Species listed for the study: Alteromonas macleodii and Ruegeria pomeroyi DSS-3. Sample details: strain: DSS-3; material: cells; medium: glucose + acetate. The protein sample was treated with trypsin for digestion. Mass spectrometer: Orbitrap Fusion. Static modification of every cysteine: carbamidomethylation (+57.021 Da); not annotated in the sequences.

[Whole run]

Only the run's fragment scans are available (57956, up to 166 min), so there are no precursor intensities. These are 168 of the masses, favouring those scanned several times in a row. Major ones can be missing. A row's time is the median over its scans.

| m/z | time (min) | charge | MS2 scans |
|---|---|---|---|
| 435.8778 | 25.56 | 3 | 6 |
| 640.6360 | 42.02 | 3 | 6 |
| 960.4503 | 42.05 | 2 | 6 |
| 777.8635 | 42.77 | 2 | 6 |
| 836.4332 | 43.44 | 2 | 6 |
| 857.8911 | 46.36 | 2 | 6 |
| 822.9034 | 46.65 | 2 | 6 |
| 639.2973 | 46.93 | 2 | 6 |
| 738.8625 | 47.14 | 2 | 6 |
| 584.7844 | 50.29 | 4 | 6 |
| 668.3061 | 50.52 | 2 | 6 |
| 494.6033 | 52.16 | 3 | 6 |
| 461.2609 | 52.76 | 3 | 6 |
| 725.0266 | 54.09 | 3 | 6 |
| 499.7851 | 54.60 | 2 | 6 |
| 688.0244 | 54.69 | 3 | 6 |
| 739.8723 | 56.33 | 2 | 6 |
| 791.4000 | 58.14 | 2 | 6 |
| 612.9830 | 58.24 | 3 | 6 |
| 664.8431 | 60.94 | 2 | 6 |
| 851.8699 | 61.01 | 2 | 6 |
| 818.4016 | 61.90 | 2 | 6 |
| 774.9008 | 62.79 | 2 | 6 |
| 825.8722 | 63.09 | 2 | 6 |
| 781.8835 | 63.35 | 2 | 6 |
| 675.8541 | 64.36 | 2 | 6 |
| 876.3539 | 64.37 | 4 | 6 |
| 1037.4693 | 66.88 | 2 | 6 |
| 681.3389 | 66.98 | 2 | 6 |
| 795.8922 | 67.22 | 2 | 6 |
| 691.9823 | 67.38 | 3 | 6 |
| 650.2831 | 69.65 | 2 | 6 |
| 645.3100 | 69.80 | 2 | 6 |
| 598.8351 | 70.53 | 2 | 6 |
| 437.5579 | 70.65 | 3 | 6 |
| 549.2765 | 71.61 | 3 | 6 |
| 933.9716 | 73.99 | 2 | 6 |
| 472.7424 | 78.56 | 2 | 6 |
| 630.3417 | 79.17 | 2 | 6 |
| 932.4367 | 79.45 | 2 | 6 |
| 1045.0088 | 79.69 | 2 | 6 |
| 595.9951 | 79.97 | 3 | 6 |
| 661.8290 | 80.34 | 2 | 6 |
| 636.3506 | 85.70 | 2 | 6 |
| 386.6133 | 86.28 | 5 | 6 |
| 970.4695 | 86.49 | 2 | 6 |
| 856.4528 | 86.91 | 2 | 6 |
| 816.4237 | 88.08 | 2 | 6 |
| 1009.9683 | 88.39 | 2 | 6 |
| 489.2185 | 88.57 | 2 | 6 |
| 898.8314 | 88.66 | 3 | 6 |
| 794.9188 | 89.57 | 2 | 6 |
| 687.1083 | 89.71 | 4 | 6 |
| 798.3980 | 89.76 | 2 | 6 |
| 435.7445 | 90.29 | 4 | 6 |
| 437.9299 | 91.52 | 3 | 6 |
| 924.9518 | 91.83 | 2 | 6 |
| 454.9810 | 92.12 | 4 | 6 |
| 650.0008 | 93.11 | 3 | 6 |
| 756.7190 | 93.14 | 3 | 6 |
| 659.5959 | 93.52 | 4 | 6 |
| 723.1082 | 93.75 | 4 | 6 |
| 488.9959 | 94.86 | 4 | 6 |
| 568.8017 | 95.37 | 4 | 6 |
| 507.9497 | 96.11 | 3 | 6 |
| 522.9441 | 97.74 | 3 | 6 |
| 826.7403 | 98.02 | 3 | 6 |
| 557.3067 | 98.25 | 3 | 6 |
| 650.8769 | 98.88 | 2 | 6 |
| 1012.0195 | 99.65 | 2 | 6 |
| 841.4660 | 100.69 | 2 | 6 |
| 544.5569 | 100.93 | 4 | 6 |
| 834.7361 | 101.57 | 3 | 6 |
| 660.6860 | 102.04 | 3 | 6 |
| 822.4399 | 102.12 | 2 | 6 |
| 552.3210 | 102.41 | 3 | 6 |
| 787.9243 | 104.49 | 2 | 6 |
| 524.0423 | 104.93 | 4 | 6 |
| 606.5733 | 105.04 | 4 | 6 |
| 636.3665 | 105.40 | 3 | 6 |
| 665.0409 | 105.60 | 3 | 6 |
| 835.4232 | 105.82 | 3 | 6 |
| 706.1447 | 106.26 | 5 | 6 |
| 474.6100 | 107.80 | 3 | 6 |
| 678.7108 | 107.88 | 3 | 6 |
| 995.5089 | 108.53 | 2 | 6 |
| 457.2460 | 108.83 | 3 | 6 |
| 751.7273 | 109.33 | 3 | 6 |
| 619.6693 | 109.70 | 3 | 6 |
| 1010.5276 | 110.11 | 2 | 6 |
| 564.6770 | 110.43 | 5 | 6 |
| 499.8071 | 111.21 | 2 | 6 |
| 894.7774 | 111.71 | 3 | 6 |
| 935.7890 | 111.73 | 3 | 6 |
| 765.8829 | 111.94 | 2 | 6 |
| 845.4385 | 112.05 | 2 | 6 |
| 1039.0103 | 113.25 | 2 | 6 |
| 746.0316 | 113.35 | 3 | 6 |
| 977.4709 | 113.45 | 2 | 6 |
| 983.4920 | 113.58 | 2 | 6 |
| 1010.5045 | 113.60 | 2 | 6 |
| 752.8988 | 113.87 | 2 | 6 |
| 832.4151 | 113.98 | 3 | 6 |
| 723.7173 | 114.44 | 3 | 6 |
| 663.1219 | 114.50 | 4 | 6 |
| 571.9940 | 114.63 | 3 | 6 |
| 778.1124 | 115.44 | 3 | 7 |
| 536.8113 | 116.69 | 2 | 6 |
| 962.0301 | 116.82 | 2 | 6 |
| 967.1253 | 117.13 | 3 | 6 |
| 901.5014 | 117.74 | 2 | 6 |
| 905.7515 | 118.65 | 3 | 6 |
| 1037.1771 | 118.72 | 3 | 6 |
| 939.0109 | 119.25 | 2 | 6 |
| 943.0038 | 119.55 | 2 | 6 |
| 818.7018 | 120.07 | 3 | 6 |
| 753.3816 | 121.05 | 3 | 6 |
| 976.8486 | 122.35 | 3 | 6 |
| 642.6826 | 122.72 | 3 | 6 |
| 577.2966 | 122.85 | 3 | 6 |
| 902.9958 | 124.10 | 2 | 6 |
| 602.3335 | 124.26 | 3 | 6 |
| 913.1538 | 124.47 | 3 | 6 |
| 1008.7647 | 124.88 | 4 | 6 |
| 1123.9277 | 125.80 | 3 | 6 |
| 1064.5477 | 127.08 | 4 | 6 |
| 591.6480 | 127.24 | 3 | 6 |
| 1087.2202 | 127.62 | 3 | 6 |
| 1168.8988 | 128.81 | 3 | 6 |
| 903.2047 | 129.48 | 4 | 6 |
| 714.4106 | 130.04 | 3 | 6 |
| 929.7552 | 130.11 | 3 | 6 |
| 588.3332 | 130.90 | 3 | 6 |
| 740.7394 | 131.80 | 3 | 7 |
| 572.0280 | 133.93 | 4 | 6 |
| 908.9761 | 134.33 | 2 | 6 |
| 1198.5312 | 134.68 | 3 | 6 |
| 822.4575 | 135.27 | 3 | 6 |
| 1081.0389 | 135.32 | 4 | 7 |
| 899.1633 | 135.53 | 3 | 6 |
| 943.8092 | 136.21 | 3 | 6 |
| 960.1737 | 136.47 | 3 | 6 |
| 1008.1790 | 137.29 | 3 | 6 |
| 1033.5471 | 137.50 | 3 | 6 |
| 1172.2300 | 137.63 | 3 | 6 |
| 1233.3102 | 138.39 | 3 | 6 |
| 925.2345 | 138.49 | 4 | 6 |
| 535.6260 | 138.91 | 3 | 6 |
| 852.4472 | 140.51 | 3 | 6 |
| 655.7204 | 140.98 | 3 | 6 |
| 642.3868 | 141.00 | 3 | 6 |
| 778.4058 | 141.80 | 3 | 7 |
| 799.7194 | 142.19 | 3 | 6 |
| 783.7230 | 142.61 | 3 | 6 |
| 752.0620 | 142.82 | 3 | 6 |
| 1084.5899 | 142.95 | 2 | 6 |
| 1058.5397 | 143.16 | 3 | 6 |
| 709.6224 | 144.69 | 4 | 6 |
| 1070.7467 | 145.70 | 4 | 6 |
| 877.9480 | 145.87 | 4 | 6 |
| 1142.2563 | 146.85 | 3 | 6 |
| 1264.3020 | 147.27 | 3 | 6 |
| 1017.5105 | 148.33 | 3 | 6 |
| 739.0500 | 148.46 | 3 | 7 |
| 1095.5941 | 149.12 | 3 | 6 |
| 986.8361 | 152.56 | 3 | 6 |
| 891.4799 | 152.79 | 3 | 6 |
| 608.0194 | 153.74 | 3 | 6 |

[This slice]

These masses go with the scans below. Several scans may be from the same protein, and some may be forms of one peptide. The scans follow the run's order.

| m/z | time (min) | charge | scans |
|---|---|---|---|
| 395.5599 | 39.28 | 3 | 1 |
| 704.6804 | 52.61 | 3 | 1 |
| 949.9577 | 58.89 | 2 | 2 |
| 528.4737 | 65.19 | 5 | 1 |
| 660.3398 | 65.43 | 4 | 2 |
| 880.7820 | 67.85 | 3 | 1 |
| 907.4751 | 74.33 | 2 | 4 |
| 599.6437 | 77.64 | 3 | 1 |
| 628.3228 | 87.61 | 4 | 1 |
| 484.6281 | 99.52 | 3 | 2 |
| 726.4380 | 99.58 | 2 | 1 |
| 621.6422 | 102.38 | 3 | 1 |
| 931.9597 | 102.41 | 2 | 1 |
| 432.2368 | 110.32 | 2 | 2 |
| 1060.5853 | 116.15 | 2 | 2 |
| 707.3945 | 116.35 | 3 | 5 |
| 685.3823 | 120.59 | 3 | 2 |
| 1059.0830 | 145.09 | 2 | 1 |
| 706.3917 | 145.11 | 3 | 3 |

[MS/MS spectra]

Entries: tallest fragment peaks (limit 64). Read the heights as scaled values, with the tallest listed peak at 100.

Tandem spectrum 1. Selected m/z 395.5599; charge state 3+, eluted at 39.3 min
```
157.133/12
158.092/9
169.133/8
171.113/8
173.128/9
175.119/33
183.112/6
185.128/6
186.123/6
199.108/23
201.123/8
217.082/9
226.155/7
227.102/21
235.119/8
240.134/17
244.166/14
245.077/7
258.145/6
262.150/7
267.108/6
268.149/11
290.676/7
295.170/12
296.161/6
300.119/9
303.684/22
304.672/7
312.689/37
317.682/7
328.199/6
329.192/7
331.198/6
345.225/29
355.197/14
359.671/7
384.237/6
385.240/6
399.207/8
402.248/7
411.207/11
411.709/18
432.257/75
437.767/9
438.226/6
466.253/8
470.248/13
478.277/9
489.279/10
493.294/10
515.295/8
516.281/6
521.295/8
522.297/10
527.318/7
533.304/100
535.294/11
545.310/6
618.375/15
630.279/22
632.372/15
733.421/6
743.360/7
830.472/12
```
Identified fragments: 175.119 (y1+), 345.225 (y3+), 432.257 (y4+), 533.304 (y5+), 632.372 (y6+), 733.421 (y7+), 830.472 (y8+), 227.102 (b2+), 355.197 (b3+), 158.092 (y1-NH3+), 328.199 (y3-NH3+), 515.295 (y5-H2O+), 516.281 (y5-NH3+), 268.149 (b5-H2O++), 317.682 (b6-H2O++), 199.108 (a2+), 171.113 (internal GI), 173.128 (internal TV-CO), 183.112 (internal TV-H2O), 201.123 (internal TV), 226.155 (internal KP), 240.134 (internal EK-H2O), 258.145 (internal EK)
ID: PEKPTVTSGIR
P(correct): 0.99
Source protein: Serine hydroxymethyltransferase (glyA1, Q5LPA8)

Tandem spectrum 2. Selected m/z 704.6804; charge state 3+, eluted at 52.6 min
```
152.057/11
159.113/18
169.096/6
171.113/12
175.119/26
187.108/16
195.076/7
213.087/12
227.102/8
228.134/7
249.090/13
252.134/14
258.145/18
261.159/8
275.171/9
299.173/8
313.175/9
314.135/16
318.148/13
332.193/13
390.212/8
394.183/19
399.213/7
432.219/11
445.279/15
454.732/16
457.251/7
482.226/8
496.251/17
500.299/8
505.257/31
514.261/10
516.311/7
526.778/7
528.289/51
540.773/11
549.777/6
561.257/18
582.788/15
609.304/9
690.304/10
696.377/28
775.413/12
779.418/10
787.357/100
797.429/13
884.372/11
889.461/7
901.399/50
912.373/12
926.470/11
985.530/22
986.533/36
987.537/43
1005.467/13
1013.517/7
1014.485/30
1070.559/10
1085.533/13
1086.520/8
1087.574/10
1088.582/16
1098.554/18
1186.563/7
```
Identified fragments: 175.119 (y1+), 432.219 (y3+), 561.257 (y4+), 690.304 (y5+), 787.357 (y6+), 394.183 (y6++), 901.399 (y7+), 1014.485 (y8+), 1186.563 (y10+), 457.251 (b5+), 528.289 (b6+), 313.175 (b7++), 696.377 (b8+), 797.429 (b9+), 399.213 (b9++), 926.470 (b10+), 514.261 (b11++), 1098.554 (b12+), 549.777 (b12++), 884.372 (y7-NH3+), 779.418 (b9-H2O+), 390.212 (b9-H2O++), 454.732 (b10-H2O++), 505.257 (b11-H2O++), 540.773 (b12-H2O++), 1070.559 (a12+), 169.096 (internal AP), 227.102 (internal PE), 228.134 (internal LN), 299.173 (internal ALN)
ID: GRATAAPATETALNPEEQER
P(correct): 0.99
Source protein: Cytochrome c-type biogenesis protein (SPO1881, Q5LS87)

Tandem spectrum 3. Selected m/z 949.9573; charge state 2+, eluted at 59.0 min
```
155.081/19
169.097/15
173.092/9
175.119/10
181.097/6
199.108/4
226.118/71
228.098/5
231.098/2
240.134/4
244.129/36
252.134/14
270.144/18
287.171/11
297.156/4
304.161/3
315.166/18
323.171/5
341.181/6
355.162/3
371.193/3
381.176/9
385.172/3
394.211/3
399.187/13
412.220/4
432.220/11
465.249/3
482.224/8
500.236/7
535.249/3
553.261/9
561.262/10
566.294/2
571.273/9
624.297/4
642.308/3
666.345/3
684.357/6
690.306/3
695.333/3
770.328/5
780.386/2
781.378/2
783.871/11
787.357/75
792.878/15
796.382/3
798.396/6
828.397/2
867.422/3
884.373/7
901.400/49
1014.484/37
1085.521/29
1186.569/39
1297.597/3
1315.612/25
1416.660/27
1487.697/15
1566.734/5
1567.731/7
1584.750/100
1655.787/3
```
Relative to scan 2, this peptide measures about 213.12 Da lighter. The peaks in common include scan 2's y1+, y3+, y4+, y5+, y6+, y7+, y8+ and y10+. Shifted by that mass: scan 2's b5+ to 244.129 (b3+ here), b6+ to 315.166 (b4+ here).
Identified fragments: 175.119 (y1+), 304.161 (y2+), 432.220 (y3+), 561.262 (y4+), 690.306 (y5+), 787.357 (y6+), 901.400 (y7+), 1014.484 (y8+), 1085.521 (y9+), 1186.569 (y10+), 1315.612 (y11+), 1416.660 (y12+), 1487.697 (y13+), 1584.750 (y14+), 792.878 (y14++), 1655.787 (y15+), 828.397 (y15++), 173.092 (b2+), 244.129 (b3+), 315.166 (b4+), 412.220 (b5+), 770.328 (y6-NH3+), 884.373 (y7-NH3+), 1297.597 (y11-H2O+), 1566.734 (y14-H2O+), 1567.731 (y14-NH3+), 783.871 (y14-H2O++), 155.081 (b2-H2O+), 226.118 (b3-H2O+), 297.156 (b4-H2O+), 394.211 (b5-H2O+), 465.249 (b6-H2O+), 566.294 (b7-H2O+), 695.333 (b8-H2O+), 796.382 (b9-H2O+), 867.422 (b10-H2O+), 287.171 (a4+), 169.097 (internal AP), 231.098 (internal TE), 240.134 (internal AAP), 252.134 (internal PAT-H2O), 270.144 (internal PAT), 341.181 (internal TAAP), 399.187 (internal PATE), 500.236 (internal PATET), 571.273 (internal PATETA)
ID: ATAAPATETALNPEEQER
P(correct): 0.99
Source protein: Cytochrome c-type biogenesis protein (SPO1881, Q5LS87)

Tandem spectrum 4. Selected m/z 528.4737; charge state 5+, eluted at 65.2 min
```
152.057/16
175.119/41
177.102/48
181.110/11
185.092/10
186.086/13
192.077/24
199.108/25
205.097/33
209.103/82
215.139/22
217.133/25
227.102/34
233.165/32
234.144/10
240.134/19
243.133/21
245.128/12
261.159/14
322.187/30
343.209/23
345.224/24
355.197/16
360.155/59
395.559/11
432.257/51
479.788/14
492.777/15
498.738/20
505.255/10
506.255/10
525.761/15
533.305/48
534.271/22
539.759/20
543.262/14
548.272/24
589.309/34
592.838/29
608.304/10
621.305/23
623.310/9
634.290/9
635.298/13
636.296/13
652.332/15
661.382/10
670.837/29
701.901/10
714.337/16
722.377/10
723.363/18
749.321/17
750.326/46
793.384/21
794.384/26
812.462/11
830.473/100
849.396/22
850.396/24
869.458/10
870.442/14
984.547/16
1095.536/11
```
Against scan 1, this peptide measures about 1453.67 Da heavier. Recurring here: that scan's y1+, y3+, y4+, y5+ and y8+.
Identified fragments: 175.119 (y1+), 345.224 (y3+), 432.257 (y4+), 533.305 (y5+), 830.473 (y8+), 479.788 (y9++), 592.838 (y11++), 395.559 (y11+++), 209.103 (b2+), 322.187 (b3+), 498.738 (b9++), 1095.536 (b10+), 548.272 (b10++), 812.462 (y8-H2O+), 539.759 (b10-NH3++), 181.110 (a2+), 355.197 (internal PEK), 360.155 (internal PFD)
ID: AHITCNKNGVPFDPEKPTVTSGIR
P(correct): 0.90
Source protein: Serine hydroxymethyltransferase (glyA1, Q5LPA8)

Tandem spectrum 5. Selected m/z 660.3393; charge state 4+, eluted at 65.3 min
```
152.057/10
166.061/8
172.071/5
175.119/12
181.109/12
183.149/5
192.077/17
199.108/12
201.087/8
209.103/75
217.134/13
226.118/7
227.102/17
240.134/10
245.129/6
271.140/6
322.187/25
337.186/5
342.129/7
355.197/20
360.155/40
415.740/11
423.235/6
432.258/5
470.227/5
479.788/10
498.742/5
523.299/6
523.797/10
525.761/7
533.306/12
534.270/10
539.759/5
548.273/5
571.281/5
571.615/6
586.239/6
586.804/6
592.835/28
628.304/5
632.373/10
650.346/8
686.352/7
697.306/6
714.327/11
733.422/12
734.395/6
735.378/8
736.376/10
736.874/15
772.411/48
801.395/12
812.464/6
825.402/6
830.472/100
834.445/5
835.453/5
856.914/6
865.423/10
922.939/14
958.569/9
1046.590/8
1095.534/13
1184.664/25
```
The same neutral mass as scan 4, at another charge and at about the same time. Recurring here: scan 4's b10+, b10++, y1+, y4+, y5+, y8+, y9++ and y11++.
Identified fragments: 175.119 (y1+), 432.258 (y4+), 533.306 (y5+), 632.373 (y6+), 733.422 (y7+), 830.472 (y8+), 415.740 (y8++), 958.569 (y9+), 479.788 (y9++), 1184.664 (y11+), 592.835 (y11++), 650.346 (y12++), 772.411 (y14++), 209.103 (b2+), 322.187 (b3+), 423.235 (b4+), 697.306 (b6+), 825.402 (b7+), 470.227 (b8++), 498.742 (b9++), 1095.534 (b10+), 548.273 (b10++), 736.376 (b20+++), 812.464 (y8-H2O+), 539.759 (b10-NH3++), 181.109 (a2+), 172.071 (internal NG), 199.108 (internal PT), 217.134 (internal PF-CO), 227.102 (internal PE), 245.129 (internal PF), 271.140 (internal NGV), 337.186 (internal PEK-H2O), 342.129 (internal DPE), 355.197 (internal PEK), 360.155 (internal PFD)
ID: AHITCNKNGVPFDPEKPTVTSGIR
P(correct): 0.99
Source protein: Serine hydroxymethyltransferase (glyA1, Q5LPA8)

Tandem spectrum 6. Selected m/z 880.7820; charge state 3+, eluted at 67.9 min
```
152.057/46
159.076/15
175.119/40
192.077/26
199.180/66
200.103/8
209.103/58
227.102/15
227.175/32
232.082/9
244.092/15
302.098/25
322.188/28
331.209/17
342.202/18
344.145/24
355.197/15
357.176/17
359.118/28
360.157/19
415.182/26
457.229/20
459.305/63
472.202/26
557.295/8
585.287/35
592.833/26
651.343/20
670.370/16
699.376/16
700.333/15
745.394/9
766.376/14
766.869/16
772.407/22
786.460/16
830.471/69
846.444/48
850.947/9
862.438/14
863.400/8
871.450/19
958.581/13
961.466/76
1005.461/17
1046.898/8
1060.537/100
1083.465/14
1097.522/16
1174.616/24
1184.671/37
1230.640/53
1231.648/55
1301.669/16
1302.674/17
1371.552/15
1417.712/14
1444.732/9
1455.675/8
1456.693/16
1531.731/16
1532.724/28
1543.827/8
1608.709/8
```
Identified fragments: 175.119 (y1+), 830.471 (y8+), 958.581 (y9+), 1184.671 (y11+), 592.833 (y11++), 1543.827 (y14+), 772.407 (y14++), 209.103 (b2+), 322.188 (b3+), 1455.675 (b13+)
ID: AHITCNKN(deam)GVPFDPEKPTVTSGIR picked at isotope +1
P(correct): 0.80
Other contenders: AHITCN(deam)KNGVPFDPEKPTVTSGIR picked at isotope +1 0.10
Source protein: Serine hydroxymethyltransferase (glyA1, Q5LPA8)

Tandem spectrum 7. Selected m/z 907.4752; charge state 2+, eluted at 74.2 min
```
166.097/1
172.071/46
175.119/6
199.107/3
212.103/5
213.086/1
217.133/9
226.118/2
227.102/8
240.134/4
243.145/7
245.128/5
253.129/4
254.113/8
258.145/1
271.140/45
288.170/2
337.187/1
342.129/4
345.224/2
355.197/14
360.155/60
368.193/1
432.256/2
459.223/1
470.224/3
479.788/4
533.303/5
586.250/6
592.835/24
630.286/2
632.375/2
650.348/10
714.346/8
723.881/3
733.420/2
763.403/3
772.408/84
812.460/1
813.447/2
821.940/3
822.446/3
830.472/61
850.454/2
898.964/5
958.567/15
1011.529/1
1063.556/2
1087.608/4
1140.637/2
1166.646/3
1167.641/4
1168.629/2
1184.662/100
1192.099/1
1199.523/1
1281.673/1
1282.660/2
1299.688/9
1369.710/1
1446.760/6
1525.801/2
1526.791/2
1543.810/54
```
Relative to scan 1, this peptide measures about 629.28 Da heavier. Shared peaks include that scan's y1+, y3+, y4+, y5+, y6+, y7+ and y8+.
Identified fragments: 175.119 (y1+), 345.224 (y3+), 432.256 (y4+), 533.303 (y5+), 632.375 (y6+), 733.420 (y7+), 830.472 (y8+), 958.567 (y9+), 479.788 (y9++), 1087.608 (y10+), 1184.662 (y11+), 592.835 (y11++), 1299.688 (y12+), 650.348 (y12++), 1446.760 (y13+), 723.881 (y13++), 1543.810 (y14+), 772.408 (y14++), 821.940 (y15++), 850.454 (y16++), 172.071 (b2+), 271.140 (b3+), 368.193 (b4+), 630.286 (b6+), 812.460 (y8-H2O+), 813.447 (y8-NH3+), 1166.646 (y11-H2O+), 1167.641 (y11-NH3+), 1282.660 (y12-NH3+), 1525.801 (y14-H2O+), 1526.791 (y14-NH3+), 763.403 (y14-H2O++), 253.129 (b3-H2O+), 254.113 (b3-NH3+), 243.145 (a3+), 898.964 (precursor-NH3++), 199.107 (internal PT), 213.086 (internal DP), 217.133 (internal PF-CO), 227.102 (internal PE), 240.134 (internal EK-H2O), 245.128 (internal PF), 258.145 (internal EK), 337.187 (internal PEK-H2O), 342.129 (internal DPE), 355.197 (internal PEK), 360.155 (internal PFD), 459.223 (internal VPFD), 470.224 (internal DPEK), 586.250 (internal PFDPE), 714.346 (internal PFDPEK), 822.446 (y15++ iso1)
ID: NGVPFDPEKPTVTSGIR
P(correct): 0.99
Source protein: Serine hydroxymethyltransferase (glyA1, Q5LPA8)

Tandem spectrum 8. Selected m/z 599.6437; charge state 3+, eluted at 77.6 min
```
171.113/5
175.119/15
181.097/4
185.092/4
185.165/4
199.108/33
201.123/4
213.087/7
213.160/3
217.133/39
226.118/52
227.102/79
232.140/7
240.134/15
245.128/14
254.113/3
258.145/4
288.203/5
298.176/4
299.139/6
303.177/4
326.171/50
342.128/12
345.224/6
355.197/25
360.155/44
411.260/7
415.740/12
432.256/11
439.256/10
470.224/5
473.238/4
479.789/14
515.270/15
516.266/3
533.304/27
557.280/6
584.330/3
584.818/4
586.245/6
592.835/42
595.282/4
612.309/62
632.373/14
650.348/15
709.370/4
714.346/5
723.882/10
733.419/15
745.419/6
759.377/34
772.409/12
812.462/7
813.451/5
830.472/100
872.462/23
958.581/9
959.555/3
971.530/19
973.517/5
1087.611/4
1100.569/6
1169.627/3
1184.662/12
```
Relative to scan 7, this peptide measures about 17.03 Da lighter. Recurring here: scan 7's y8+, y9++, y10+, y11+, y11++, y12++, y13++ and y14++. Shifted by that mass: that scan's b3+ to 254.113.
Identified fragments: 175.119 (y1+), 288.203 (y2+), 345.224 (y3+), 432.256 (y4+), 533.304 (y5+), 632.373 (y6+), 733.419 (y7+), 830.472 (y8+), 415.740 (y8++), 479.789 (y9++), 1087.611 (y10+), 1184.662 (y11+), 592.835 (y11++), 650.348 (y12++), 723.882 (y13++), 772.409 (y14++), 254.113 (b3+), 812.462 (y8-H2O+), 813.451 (y8-NH3+), 226.118 (a3+), 240.134 (internal SGI-H2O), 258.145 (internal SGI), 298.176 (internal PTV), 342.128 (internal DPE), 355.197 (internal PEK), 360.155 (internal PFD), 470.224 (internal DPEK), 714.346 (internal PFDPEK)
ID: N(-nh3)GVPFDPEKPTVTSGIR
P(correct): 0.70
Source protein: Serine hydroxymethyltransferase (glyA1, Q5LPA8), if the peptide is right

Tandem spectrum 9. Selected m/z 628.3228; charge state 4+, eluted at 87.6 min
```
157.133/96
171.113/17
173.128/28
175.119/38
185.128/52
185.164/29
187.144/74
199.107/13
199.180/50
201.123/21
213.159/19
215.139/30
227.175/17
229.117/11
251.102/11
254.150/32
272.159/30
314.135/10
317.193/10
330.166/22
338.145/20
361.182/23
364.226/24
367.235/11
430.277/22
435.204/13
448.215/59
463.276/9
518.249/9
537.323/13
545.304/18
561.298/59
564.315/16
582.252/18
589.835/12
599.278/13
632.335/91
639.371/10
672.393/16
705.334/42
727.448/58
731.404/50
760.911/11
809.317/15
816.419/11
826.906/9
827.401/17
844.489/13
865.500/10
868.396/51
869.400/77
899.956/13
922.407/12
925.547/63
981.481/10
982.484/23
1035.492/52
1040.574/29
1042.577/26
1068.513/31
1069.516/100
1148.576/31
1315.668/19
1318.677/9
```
Identified fragments: 537.323 (y4+), 865.500 (y7+), 589.835 (y10++), 639.371 (y11++), 760.911 (y13++), 899.956 (y15++), 599.278 (b5+), 582.252 (b5-NH3+)
ID: QQDNLLDYDQVEALAKEHRPK
P(correct): 0.90
Source protein: Serine hydroxymethyltransferase (glyA1, Q5LPA8)
Probable second peptide in the scan: AISLYCDLAAR/2 at m/z 626.82, with 175.119 (y1+), 185.128 (b2+), 272.159 (b3+), 317.193 (y3+), 430.277 (y4+), 545.304 (y5+), 705.334 (y6+), 868.396 (y7+), 981.481 (y8+), 1068.513 (y9+)

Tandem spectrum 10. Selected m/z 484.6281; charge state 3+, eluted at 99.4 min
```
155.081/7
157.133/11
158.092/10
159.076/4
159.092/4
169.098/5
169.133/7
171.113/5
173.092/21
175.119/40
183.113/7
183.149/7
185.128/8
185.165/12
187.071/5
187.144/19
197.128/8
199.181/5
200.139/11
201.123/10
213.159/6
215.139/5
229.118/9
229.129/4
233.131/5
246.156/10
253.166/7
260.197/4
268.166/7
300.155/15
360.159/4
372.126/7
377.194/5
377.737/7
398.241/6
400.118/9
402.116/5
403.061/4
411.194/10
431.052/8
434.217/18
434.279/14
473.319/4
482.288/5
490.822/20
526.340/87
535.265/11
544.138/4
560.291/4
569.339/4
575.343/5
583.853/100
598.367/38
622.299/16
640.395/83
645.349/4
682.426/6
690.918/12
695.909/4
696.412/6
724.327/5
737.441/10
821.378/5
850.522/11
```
Identified fragments: 175.119 (y1+), 246.156 (y2+), 598.367 (y6+), 377.737 (y7++), 434.279 (y8++), 490.822 (y9++), 526.340 (y10++), 583.853 (y11++), 640.395 (y12++), 690.918 (y13++), 173.092 (b2+), 158.092 (y1-NH3+), 229.129 (y2-NH3+), 737.441 (y7-NH3+), 850.522 (y8-NH3+), 575.343 (y11-NH3++), 155.081 (b2-H2O+), 268.166 (b3-H2O+), 157.133 (internal AL-CO), 159.076 (internal DA-CO), 169.098 (internal PA), 185.128 (internal AL), 187.071 (internal DA), 187.144 (internal TL-CO), 197.128 (internal TL-H2O), 201.123 (internal LD-CO), 215.139 (internal TL), 229.118 (internal LD), 300.155 (internal LDA)
ID: ATLDALLRPALAAR
P(correct): 0.99
Source protein: CAIB/BAIF family protein (SPO2886, Q5LPG2)

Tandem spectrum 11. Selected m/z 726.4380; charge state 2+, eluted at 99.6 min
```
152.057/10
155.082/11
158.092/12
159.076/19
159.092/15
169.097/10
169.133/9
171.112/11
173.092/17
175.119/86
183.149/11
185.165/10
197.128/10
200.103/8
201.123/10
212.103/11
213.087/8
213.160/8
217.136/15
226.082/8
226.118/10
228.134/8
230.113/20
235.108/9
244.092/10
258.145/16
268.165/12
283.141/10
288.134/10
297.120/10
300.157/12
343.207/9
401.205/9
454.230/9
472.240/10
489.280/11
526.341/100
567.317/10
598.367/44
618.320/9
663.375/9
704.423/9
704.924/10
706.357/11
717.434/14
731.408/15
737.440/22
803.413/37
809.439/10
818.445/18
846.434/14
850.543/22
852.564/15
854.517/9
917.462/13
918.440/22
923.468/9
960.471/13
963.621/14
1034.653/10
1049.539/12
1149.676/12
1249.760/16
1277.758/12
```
The same neutral mass as scan 10, in a different charge state and at about the same time. Shared peaks include that scan's b2+, y1+, y6+ and y10++.
Identified fragments: 175.119 (y1+), 598.367 (y6+), 526.341 (y10++), 173.092 (b2+), 401.205 (b4+), 472.240 (b5+), 854.517 (b8+), 1277.758 (b13+), 158.092 (y1-NH3+), 737.440 (y7-NH3+), 1034.653 (y10-NH3+), 1149.676 (y11-NH3+), 155.082 (b2-H2O+), 268.165 (b3-H2O+), 454.230 (b5-H2O+), 567.317 (b6-H2O+), 1249.760 (a13+), 717.434 (precursor-H2O++), 169.097 (internal PA), 300.157 (internal LDA)
ID: ATLDALLRPALAAR
P(correct): 0.90
Source protein: CAIB/BAIF family protein (SPO2886, Q5LPG2)

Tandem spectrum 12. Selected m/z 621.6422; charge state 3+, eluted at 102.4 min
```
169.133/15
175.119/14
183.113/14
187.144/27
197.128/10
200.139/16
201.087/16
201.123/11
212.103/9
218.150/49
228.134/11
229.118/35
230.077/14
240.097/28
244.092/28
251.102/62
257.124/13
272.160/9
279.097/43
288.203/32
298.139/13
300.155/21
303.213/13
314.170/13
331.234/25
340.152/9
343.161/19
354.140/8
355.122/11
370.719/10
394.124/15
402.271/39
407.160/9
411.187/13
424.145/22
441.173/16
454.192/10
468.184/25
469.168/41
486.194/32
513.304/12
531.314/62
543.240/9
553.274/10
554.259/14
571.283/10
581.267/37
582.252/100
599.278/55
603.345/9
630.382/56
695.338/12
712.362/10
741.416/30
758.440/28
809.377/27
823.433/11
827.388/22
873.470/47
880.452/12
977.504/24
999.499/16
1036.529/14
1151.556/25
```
Identified fragments: 218.150 (y2+), 331.234 (y3+), 402.271 (y4+), 531.314 (y5+), 630.382 (y6+), 758.440 (y7+), 873.470 (y8+), 1036.529 (y9+), 1151.556 (y10+), 257.124 (b2+), 486.194 (b4+), 599.278 (b5+), 712.362 (b6+), 827.388 (b7+), 200.139 (y2-H2O+), 201.123 (y2-NH3+), 513.304 (y5-H2O+), 741.416 (y7-NH3+), 370.719 (y7-H2O++), 240.097 (b2-NH3+), 354.140 (b3-H2O+), 355.122 (b3-NH3+), 468.184 (b4-H2O+), 469.168 (b4-NH3+), 581.267 (b5-H2O+), 582.252 (b5-NH3+), 695.338 (b6-NH3+), 809.377 (b7-H2O+), 571.283 (a5+), 201.087 (internal EA), 228.134 (internal NL), 229.118 (internal LD), 230.077 (internal DN), 244.092 (internal QD), 251.102 (internal DY-CO), 279.097 (internal DY), 300.155 (internal VEA), 314.170 (internal EAL), 343.161 (internal DNL), 394.124 (internal DYD)
ID: QQDNLLDYDQVEALAK
P(correct): 0.99
Source protein: Serine hydroxymethyltransferase (glyA1, Q5LPA8)

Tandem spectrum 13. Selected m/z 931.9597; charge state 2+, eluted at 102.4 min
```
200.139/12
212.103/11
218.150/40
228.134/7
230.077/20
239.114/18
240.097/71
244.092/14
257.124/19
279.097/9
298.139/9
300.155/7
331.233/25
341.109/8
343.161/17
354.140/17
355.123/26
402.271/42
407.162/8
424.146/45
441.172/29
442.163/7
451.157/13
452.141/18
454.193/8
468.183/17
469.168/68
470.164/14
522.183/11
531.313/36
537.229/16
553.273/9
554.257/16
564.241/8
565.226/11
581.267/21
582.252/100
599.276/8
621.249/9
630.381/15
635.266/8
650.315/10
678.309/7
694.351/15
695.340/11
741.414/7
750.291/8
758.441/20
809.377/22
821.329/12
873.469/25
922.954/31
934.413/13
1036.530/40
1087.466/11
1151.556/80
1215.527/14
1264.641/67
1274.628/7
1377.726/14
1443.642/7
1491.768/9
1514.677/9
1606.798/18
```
The same neutral mass as scan 12, at another charge and at about the same time. Shared peaks include scan 12's y3+, y4+, y5+, y6+, y7+, y8+, y9+ and y10+.
Identified fragments: 218.150 (y2+), 331.233 (y3+), 402.271 (y4+), 531.313 (y5+), 630.381 (y6+), 758.441 (y7+), 873.469 (y8+), 1036.530 (y9+), 1151.556 (y10+), 1264.641 (y11+), 1377.726 (y12+), 1491.768 (y13+), 1606.798 (y14+), 257.124 (b2+), 599.276 (b5+), 200.139 (y2-H2O+), 741.414 (y7-NH3+), 239.114 (b2-H2O+), 240.097 (b2-NH3+), 354.140 (b3-H2O+), 355.123 (b3-NH3+), 468.183 (b4-H2O+), 469.168 (b4-NH3+), 581.267 (b5-H2O+), 582.252 (b5-NH3+), 694.351 (b6-H2O+), 695.340 (b6-NH3+), 809.377 (b7-H2O+), 1087.466 (b9-H2O+), 1215.527 (b10-H2O+), 1443.642 (b12-H2O+), 1514.677 (b13-H2O+), 922.954 (precursor-H2O++), 228.134 (internal NL), 230.077 (internal DN), 244.092 (internal QD), 279.097 (internal DY), 300.155 (internal VEA), 343.161 (internal DNL), 522.183 (internal DYDQ)
ID: QQDNLLDYDQVEALAK
P(correct): 0.99
Source protein: Serine hydroxymethyltransferase (glyA1, Q5LPA8)

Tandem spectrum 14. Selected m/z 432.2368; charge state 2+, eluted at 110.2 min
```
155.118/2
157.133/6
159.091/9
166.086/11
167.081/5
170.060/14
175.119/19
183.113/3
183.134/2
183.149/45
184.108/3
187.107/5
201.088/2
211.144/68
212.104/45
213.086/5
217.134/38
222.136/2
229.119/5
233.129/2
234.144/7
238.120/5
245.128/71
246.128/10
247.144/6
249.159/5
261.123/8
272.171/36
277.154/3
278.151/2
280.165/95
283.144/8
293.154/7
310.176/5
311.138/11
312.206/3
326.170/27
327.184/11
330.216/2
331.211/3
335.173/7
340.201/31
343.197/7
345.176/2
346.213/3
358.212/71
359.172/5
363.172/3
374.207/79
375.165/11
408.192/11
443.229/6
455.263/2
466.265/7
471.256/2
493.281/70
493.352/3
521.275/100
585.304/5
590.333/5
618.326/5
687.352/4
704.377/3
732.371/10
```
Identified fragments: 343.197 (y3+), 245.128 (b2+), 358.212 (b3+), 521.275 (b4+), 618.326 (b5+), 732.371 (b6+), 229.119 (y2-NH3+), 326.170 (y3-NH3+), 340.201 (b3-H2O+), 217.134 (a2+), 330.216 (a3+), 493.281 (a4+), 590.333 (a5+), 704.377 (a6+), 374.207 (internal PIY), 375.165 (internal YPN), 471.256 (internal PIYP), 585.304 (internal PIYPN)
ID: FPIYPNL
P(correct): 0.95
Source protein: Serine hydroxymethyltransferase (glyA1, Q5LPA8)

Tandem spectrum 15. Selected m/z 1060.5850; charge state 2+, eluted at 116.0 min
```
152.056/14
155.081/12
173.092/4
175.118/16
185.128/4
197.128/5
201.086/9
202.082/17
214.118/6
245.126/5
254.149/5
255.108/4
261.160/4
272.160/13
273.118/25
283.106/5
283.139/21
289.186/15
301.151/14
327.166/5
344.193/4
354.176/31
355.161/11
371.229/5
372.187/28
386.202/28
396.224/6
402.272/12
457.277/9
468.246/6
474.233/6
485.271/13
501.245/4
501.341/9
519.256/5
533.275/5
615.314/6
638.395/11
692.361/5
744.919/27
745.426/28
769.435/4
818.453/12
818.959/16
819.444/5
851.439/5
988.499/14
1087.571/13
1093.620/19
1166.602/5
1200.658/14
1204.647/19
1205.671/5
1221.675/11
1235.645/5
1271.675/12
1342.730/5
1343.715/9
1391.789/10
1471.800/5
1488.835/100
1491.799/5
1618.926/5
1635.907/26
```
Identified fragments: 289.186 (y3+), 402.272 (y4+), 501.341 (y5+), 638.395 (y6+), 769.435 (y7+), 1093.620 (y11+), 1221.675 (y12+), 1391.789 (y14+), 1488.835 (y15+), 744.919 (y15++), 1635.907 (y16+), 818.453 (y16++), 214.118 (b2+), 301.151 (b3+), 372.187 (b4+), 485.271 (b5+), 272.160 (y3-NH3+), 1204.647 (y12-NH3+), 1471.800 (y15-NH3+), 283.139 (b3-H2O+), 354.176 (b4-H2O+), 355.161 (b4-NH3+), 468.246 (b5-NH3+), 615.314 (b6-NH3+), 851.439 (b17-NH3++), 344.193 (a4+), 457.277 (a5+), 155.081 (internal PG), 185.128 (internal AI), 202.082 (internal NS), 245.126 (internal FP), 255.108 (internal NSA-H2O), 261.160 (internal IF), 273.118 (internal NSA), 386.202 (internal NSAI), 396.224 (internal PGIQ), 745.426 (y15++ iso1), 818.959 (y16++ iso1)
ID: VNSAIFPGIQGGPLMHVIAAK
P(correct): 0.98
Source protein: Serine hydroxymethyltransferase (glyA1, Q5LPA8)

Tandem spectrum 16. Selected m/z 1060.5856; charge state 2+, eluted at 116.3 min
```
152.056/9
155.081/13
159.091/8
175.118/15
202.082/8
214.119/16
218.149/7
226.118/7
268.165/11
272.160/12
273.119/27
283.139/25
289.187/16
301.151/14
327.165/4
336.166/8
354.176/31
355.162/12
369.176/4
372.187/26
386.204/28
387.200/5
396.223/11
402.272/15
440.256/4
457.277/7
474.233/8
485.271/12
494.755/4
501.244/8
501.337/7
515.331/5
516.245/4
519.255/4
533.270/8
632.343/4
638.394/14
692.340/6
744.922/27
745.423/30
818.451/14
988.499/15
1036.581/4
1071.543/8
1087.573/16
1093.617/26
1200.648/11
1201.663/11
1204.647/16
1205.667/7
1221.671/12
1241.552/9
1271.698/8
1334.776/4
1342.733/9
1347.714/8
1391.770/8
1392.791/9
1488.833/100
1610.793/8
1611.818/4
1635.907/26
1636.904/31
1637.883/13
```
Same precursor as scan 15 and at about the same time. Shared peaks include scan 15's y6+, y11+, y12+, y14+, y15+, y15++, y16+ and y16++.
Identified fragments: 218.149 (y2+), 289.187 (y3+), 402.272 (y4+), 501.337 (y5+), 638.394 (y6+), 1036.581 (y10+), 1093.617 (y11+), 1221.671 (y12+), 1334.776 (y13+), 1391.770 (y14+), 1488.833 (y15+), 744.922 (y15++), 1635.907 (y16+), 818.451 (y16++), 214.119 (b2+), 301.151 (b3+), 372.187 (b4+), 485.271 (b5+), 632.343 (b6+), 272.160 (y3-NH3+), 1204.647 (y12-NH3+), 283.139 (b3-H2O+), 354.176 (b4-H2O+), 355.162 (b4-NH3+), 457.277 (a5+), 155.081 (internal PG), 202.082 (internal NS), 268.165 (internal PGI), 273.119 (internal NSA), 386.204 (internal NSAI), 396.223 (internal PGIQ), 745.423 (y15++ iso1), 1636.904 (y16+ iso1)
ID: VNSAIFPGIQGGPLMHVIAAK
P(correct): 0.99
Source protein: Serine hydroxymethyltransferase (glyA1, Q5LPA8)

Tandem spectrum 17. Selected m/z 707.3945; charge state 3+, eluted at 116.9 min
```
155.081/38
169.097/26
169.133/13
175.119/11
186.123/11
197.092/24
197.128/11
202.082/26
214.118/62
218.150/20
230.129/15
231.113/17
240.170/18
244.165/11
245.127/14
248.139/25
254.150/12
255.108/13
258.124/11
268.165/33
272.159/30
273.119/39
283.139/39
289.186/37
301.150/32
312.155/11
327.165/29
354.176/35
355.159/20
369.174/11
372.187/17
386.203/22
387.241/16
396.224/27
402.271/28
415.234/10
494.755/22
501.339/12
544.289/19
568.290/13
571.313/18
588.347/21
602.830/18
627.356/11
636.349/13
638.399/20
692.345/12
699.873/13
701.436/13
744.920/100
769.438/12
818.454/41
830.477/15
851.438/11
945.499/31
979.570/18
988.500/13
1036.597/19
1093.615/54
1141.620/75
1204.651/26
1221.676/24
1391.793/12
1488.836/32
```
Same neutral mass as scan 16, at another charge. Recurring here: that scan's y6+, y10+, y11+, y12+, y14+, y15+, y15++ and y16++.
Identified fragments: 218.150 (y2+), 289.186 (y3+), 402.271 (y4+), 501.339 (y5+), 638.399 (y6+), 769.438 (y7+), 979.570 (y9+), 1036.597 (y10+), 1093.615 (y11+), 1221.676 (y12+), 1391.793 (y14+), 1488.836 (y15+), 744.920 (y15++), 818.454 (y16++), 214.118 (b2+), 301.150 (b3+), 372.187 (b4+), 272.159 (y3-NH3+), 1204.651 (y12-NH3+), 602.830 (y12-NH3++), 197.092 (b2-NH3+), 283.139 (b3-H2O+), 354.176 (b4-H2O+), 355.159 (b4-NH3+), 851.438 (b17-NH3++), 186.123 (a2+), 155.081 (internal PG), 202.082 (internal NS), 245.127 (internal FP), 255.108 (internal NSA-H2O), 268.165 (internal PGI), 273.119 (internal NSA), 386.203 (internal NSAI), 396.224 (internal PGIQ), 415.234 (internal IFPG)
ID: VNSAIFPGIQGGPLMHVIAAK
P(correct): 0.99
Source protein: Serine hydroxymethyltransferase (glyA1, Q5LPA8)

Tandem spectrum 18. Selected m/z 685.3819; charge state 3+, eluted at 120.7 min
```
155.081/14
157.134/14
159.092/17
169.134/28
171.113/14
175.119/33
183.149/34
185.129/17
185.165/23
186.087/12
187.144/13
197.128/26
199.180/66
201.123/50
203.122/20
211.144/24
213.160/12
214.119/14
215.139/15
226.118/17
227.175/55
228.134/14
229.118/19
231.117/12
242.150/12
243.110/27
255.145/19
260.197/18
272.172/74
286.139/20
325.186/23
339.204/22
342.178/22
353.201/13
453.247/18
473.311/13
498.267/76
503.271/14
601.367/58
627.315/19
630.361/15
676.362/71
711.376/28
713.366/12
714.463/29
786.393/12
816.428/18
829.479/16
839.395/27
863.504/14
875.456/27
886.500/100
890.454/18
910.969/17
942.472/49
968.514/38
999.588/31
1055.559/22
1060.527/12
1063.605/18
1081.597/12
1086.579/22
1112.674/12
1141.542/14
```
Identified fragments: 260.197 (y2+), 473.311 (y4+), 601.367 (y6+), 829.479 (y8+), 886.500 (y9+), 999.588 (y10+), 1112.674 (y11+), 227.175 (b2+), 713.366 (b7+), 942.472 (b9+), 1055.559 (b10+), 199.180 (a2+), 226.118 (internal AGP), 242.150 (internal LAG), 243.110 (internal GAN), 286.139 (internal LGD), 339.204 (internal LAGP), 342.178 (internal GANV)
ID: ILAGPTCTQLLGDLGANVIK
P(correct): 0.99
Source protein: CAIB/BAIF family protein (SPO2886, Q5LPG2)

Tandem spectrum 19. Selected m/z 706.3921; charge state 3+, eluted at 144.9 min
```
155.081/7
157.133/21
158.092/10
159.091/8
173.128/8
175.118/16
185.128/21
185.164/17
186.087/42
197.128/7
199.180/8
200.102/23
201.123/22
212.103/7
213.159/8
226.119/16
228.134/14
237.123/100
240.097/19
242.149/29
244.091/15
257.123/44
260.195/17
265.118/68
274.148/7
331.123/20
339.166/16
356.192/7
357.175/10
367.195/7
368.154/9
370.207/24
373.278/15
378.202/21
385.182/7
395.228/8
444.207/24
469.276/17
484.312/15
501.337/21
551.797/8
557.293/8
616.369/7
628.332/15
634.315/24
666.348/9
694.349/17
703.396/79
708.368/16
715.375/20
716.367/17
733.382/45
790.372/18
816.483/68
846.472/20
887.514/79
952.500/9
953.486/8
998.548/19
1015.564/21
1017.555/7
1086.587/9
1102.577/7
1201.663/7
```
Identified fragments: 260.195 (y2+), 373.278 (y3+), 501.337 (y4+), 616.369 (y5+), 703.396 (y6+), 816.483 (y7+), 887.514 (y8+), 1015.564 (y9+), 265.118 (b2+), 378.202 (b3+), 634.315 (b5+), 733.382 (b6+), 846.472 (b7+), 1102.577 (b10+), 484.312 (y4-NH3+), 998.548 (y9-NH3+), 715.375 (b6-H2O+), 716.367 (b6-NH3+), 237.123 (a2+), 157.133 (internal IA-CO), 158.092 (internal AN-CO), 173.128 (internal LS-CO), 185.128 (internal IA), 185.164 (internal VI-CO), 186.087 (internal AN), 200.102 (internal AQ), 201.123 (internal LS), 213.159 (internal VI), 228.134 (internal QV), 242.149 (internal IQ), 244.091 (internal DQ), 257.123 (internal QQ), 331.123 (internal SDQ), 356.192 (internal QQV), 357.175 (internal DQL), 370.207 (internal IQQ), 385.182 (internal ANAQ), 444.207 (internal LSDQ), 469.276 (internal IQQV)
ID: TYIQQVIANAQALSDQLIK
P(correct): 0.99
Source protein: Serine hydroxymethyltransferase (glyA1, Q5LPA8)

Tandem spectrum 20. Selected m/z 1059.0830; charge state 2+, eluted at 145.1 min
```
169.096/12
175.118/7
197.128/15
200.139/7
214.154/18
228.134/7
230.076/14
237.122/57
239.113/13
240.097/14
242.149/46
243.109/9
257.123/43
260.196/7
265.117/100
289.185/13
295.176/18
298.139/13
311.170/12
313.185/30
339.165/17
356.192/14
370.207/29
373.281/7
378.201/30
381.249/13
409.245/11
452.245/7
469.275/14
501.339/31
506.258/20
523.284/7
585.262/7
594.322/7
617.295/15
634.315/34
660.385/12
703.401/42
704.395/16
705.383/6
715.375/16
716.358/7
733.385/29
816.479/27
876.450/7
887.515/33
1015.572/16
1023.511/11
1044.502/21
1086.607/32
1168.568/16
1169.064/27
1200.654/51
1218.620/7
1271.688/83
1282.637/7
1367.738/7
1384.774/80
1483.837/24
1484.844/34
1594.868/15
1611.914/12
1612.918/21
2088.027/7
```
Same neutral mass as scan 19, at another charge and at about the same time. Recurring here: that scan's b6+, y2+, y3+, y4+, y6+, y7+, y8+ and y9+.
Identified fragments: 260.196 (y2+), 373.281 (y3+), 501.339 (y4+), 703.401 (y6+), 816.479 (y7+), 887.515 (y8+), 1015.572 (y9+), 1086.607 (y10+), 1200.654 (y11+), 1271.688 (y12+), 1384.774 (y13+), 1483.837 (y14+), 1611.914 (y15+), 265.117 (b2+), 378.201 (b3+), 506.258 (b4+), 634.315 (b5+), 733.385 (b6+), 1367.738 (y13-NH3+), 1594.868 (y15-NH3+), 617.295 (b5-NH3+), 715.375 (b6-H2O+), 716.358 (b6-NH3+), 237.122 (a2+), 200.139 (internal QV-CO), 214.154 (internal IQ-CO), 228.134 (internal QV), 242.149 (internal IQ), 257.123 (internal QQ), 313.185 (internal QAL), 356.192 (internal QQV), 370.207 (internal IQQ), 469.275 (internal IQQV), 1484.844 (y14+ iso1), 1612.918 (y15+ iso1)
ID: TYIQQVIANAQALSDQLIK
P(correct): 0.99
Source protein: Serine hydroxymethyltransferase (glyA1, Q5LPA8)

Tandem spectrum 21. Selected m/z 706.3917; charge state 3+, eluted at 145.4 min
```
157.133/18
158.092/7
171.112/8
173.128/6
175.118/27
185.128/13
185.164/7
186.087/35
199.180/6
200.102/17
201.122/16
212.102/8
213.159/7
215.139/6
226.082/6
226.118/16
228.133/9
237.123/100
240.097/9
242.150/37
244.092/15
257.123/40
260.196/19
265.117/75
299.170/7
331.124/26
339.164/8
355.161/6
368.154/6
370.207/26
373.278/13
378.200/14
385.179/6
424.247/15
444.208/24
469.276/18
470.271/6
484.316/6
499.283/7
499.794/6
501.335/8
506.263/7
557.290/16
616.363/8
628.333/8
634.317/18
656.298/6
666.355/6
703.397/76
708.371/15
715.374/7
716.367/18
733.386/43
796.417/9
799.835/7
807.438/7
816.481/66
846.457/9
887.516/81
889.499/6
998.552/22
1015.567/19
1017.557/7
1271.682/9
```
Same precursor as scan 19. The peaks in common include scan 19's y2+, y3+, y4+, y5+, y6+, y7+, y8+ and y9+.
Identified fragments: 260.196 (y2+), 373.278 (y3+), 501.335 (y4+), 616.363 (y5+), 703.397 (y6+), 816.481 (y7+), 887.516 (y8+), 1015.567 (y9+), 1271.682 (y12+), 265.117 (b2+), 378.200 (b3+), 506.263 (b4+), 634.317 (b5+), 733.386 (b6+), 846.457 (b7+), 484.316 (y4-NH3+), 998.552 (y9-NH3+), 499.283 (y9-H2O++), 715.374 (b6-H2O+), 716.367 (b6-NH3+), 237.123 (a2+), 157.133 (internal IA-CO), 158.092 (internal AN-CO), 173.128 (internal LS-CO), 185.128 (internal IA), 185.164 (internal VI-CO), 186.087 (internal AN), 200.102 (internal AQ), 201.122 (internal LS), 213.159 (internal VI), 228.133 (internal QV), 242.150 (internal IQ), 244.092 (internal DQ), 257.123 (internal QQ), 299.170 (internal IAN), 331.124 (internal SDQ), 370.207 (internal IQQ), 385.179 (internal ANAQ), 444.208 (internal LSDQ), 469.276 (internal IQQV)
ID: TYIQQVIANAQALSDQLIK
P(correct): 0.99
Source protein: Serine hydroxymethyltransferase (glyA1, Q5LPA8)

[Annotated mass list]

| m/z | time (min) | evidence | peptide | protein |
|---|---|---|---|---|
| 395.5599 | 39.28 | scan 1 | PEKPTVTSGIR | glyA1 |
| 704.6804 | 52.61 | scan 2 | GRATAAPATETALNPEEQER | Cytochrome c-type biogenesis protein (Q5LS87) |
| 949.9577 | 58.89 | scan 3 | ATAAPATETALNPEEQER | Cytochrome c-type biogenesis protein (Q5LS87) |
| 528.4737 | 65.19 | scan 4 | AHITCNKNGVPFDPEKPTVTSGIR | glyA1 |
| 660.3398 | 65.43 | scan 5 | AHITCNKNGVPFDPEKPTVTSGIR | glyA1 |
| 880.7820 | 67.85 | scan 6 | AHITCNKN(deam)GVPFDPEKPTVTSGIR picked at isotope +1 (uncertain) | glyA1 |
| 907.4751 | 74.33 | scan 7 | NGVPFDPEKPTVTSGIR | glyA1 |
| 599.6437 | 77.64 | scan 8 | N(-nh3)GVPFDPEKPTVTSGIR (uncertain) | glyA1, if the peptide is right |
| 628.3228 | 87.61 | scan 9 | QQDNLLDYDQVEALAKEHRPK | glyA1 |
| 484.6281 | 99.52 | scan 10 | ATLDALLRPALAAR | CAIB/BAIF family protein (Q5LPG2) |
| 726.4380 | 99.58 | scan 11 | ATLDALLRPALAAR | CAIB/BAIF family protein (Q5LPG2) |
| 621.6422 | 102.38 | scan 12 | QQDNLLDYDQVEALAK | glyA1 |
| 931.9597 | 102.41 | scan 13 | QQDNLLDYDQVEALAK | glyA1 |
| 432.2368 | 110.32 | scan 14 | FPIYPNL | glyA1 |
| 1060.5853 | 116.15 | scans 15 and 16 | VNSAIFPGIQGGPLMHVIAAK | glyA1 |
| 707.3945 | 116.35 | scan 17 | VNSAIFPGIQGGPLMHVIAAK | glyA1 |
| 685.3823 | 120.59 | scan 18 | ILAGPTCTQLLGDLGANVIK | CAIB/BAIF family protein (Q5LPG2) |
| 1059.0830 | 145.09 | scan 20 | TYIQQVIANAQALSDQLIK | glyA1 |
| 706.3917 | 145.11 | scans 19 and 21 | TYIQQVIANAQALSDQLIK | glyA1 |

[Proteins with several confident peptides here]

- Scans 1, 4, 5, 6, 7, 9, 12, 13, 14, 15, 16, 17, 19, 20 and 21: 8 peptides of Serine hydroxymethyltransferase (glyA1, Q5LPA8). These scans cover residues 156-176, 258-278, 292-310, 346-369 and 425-431 of its 431 residues. Scan 8 may belong here too.
- Scans 2 and 3: 2 peptides of Cytochrome c-type biogenesis protein (SPO1881, Q5LS87). These scans cover residues 124-143 of its 150 residues.
- Scans 10, 11 and 18: 2 peptides of CAIB/BAIF family protein (SPO2886, Q5LPG2). These scans cover residues 22-41 and 298-311 of its 397 residues.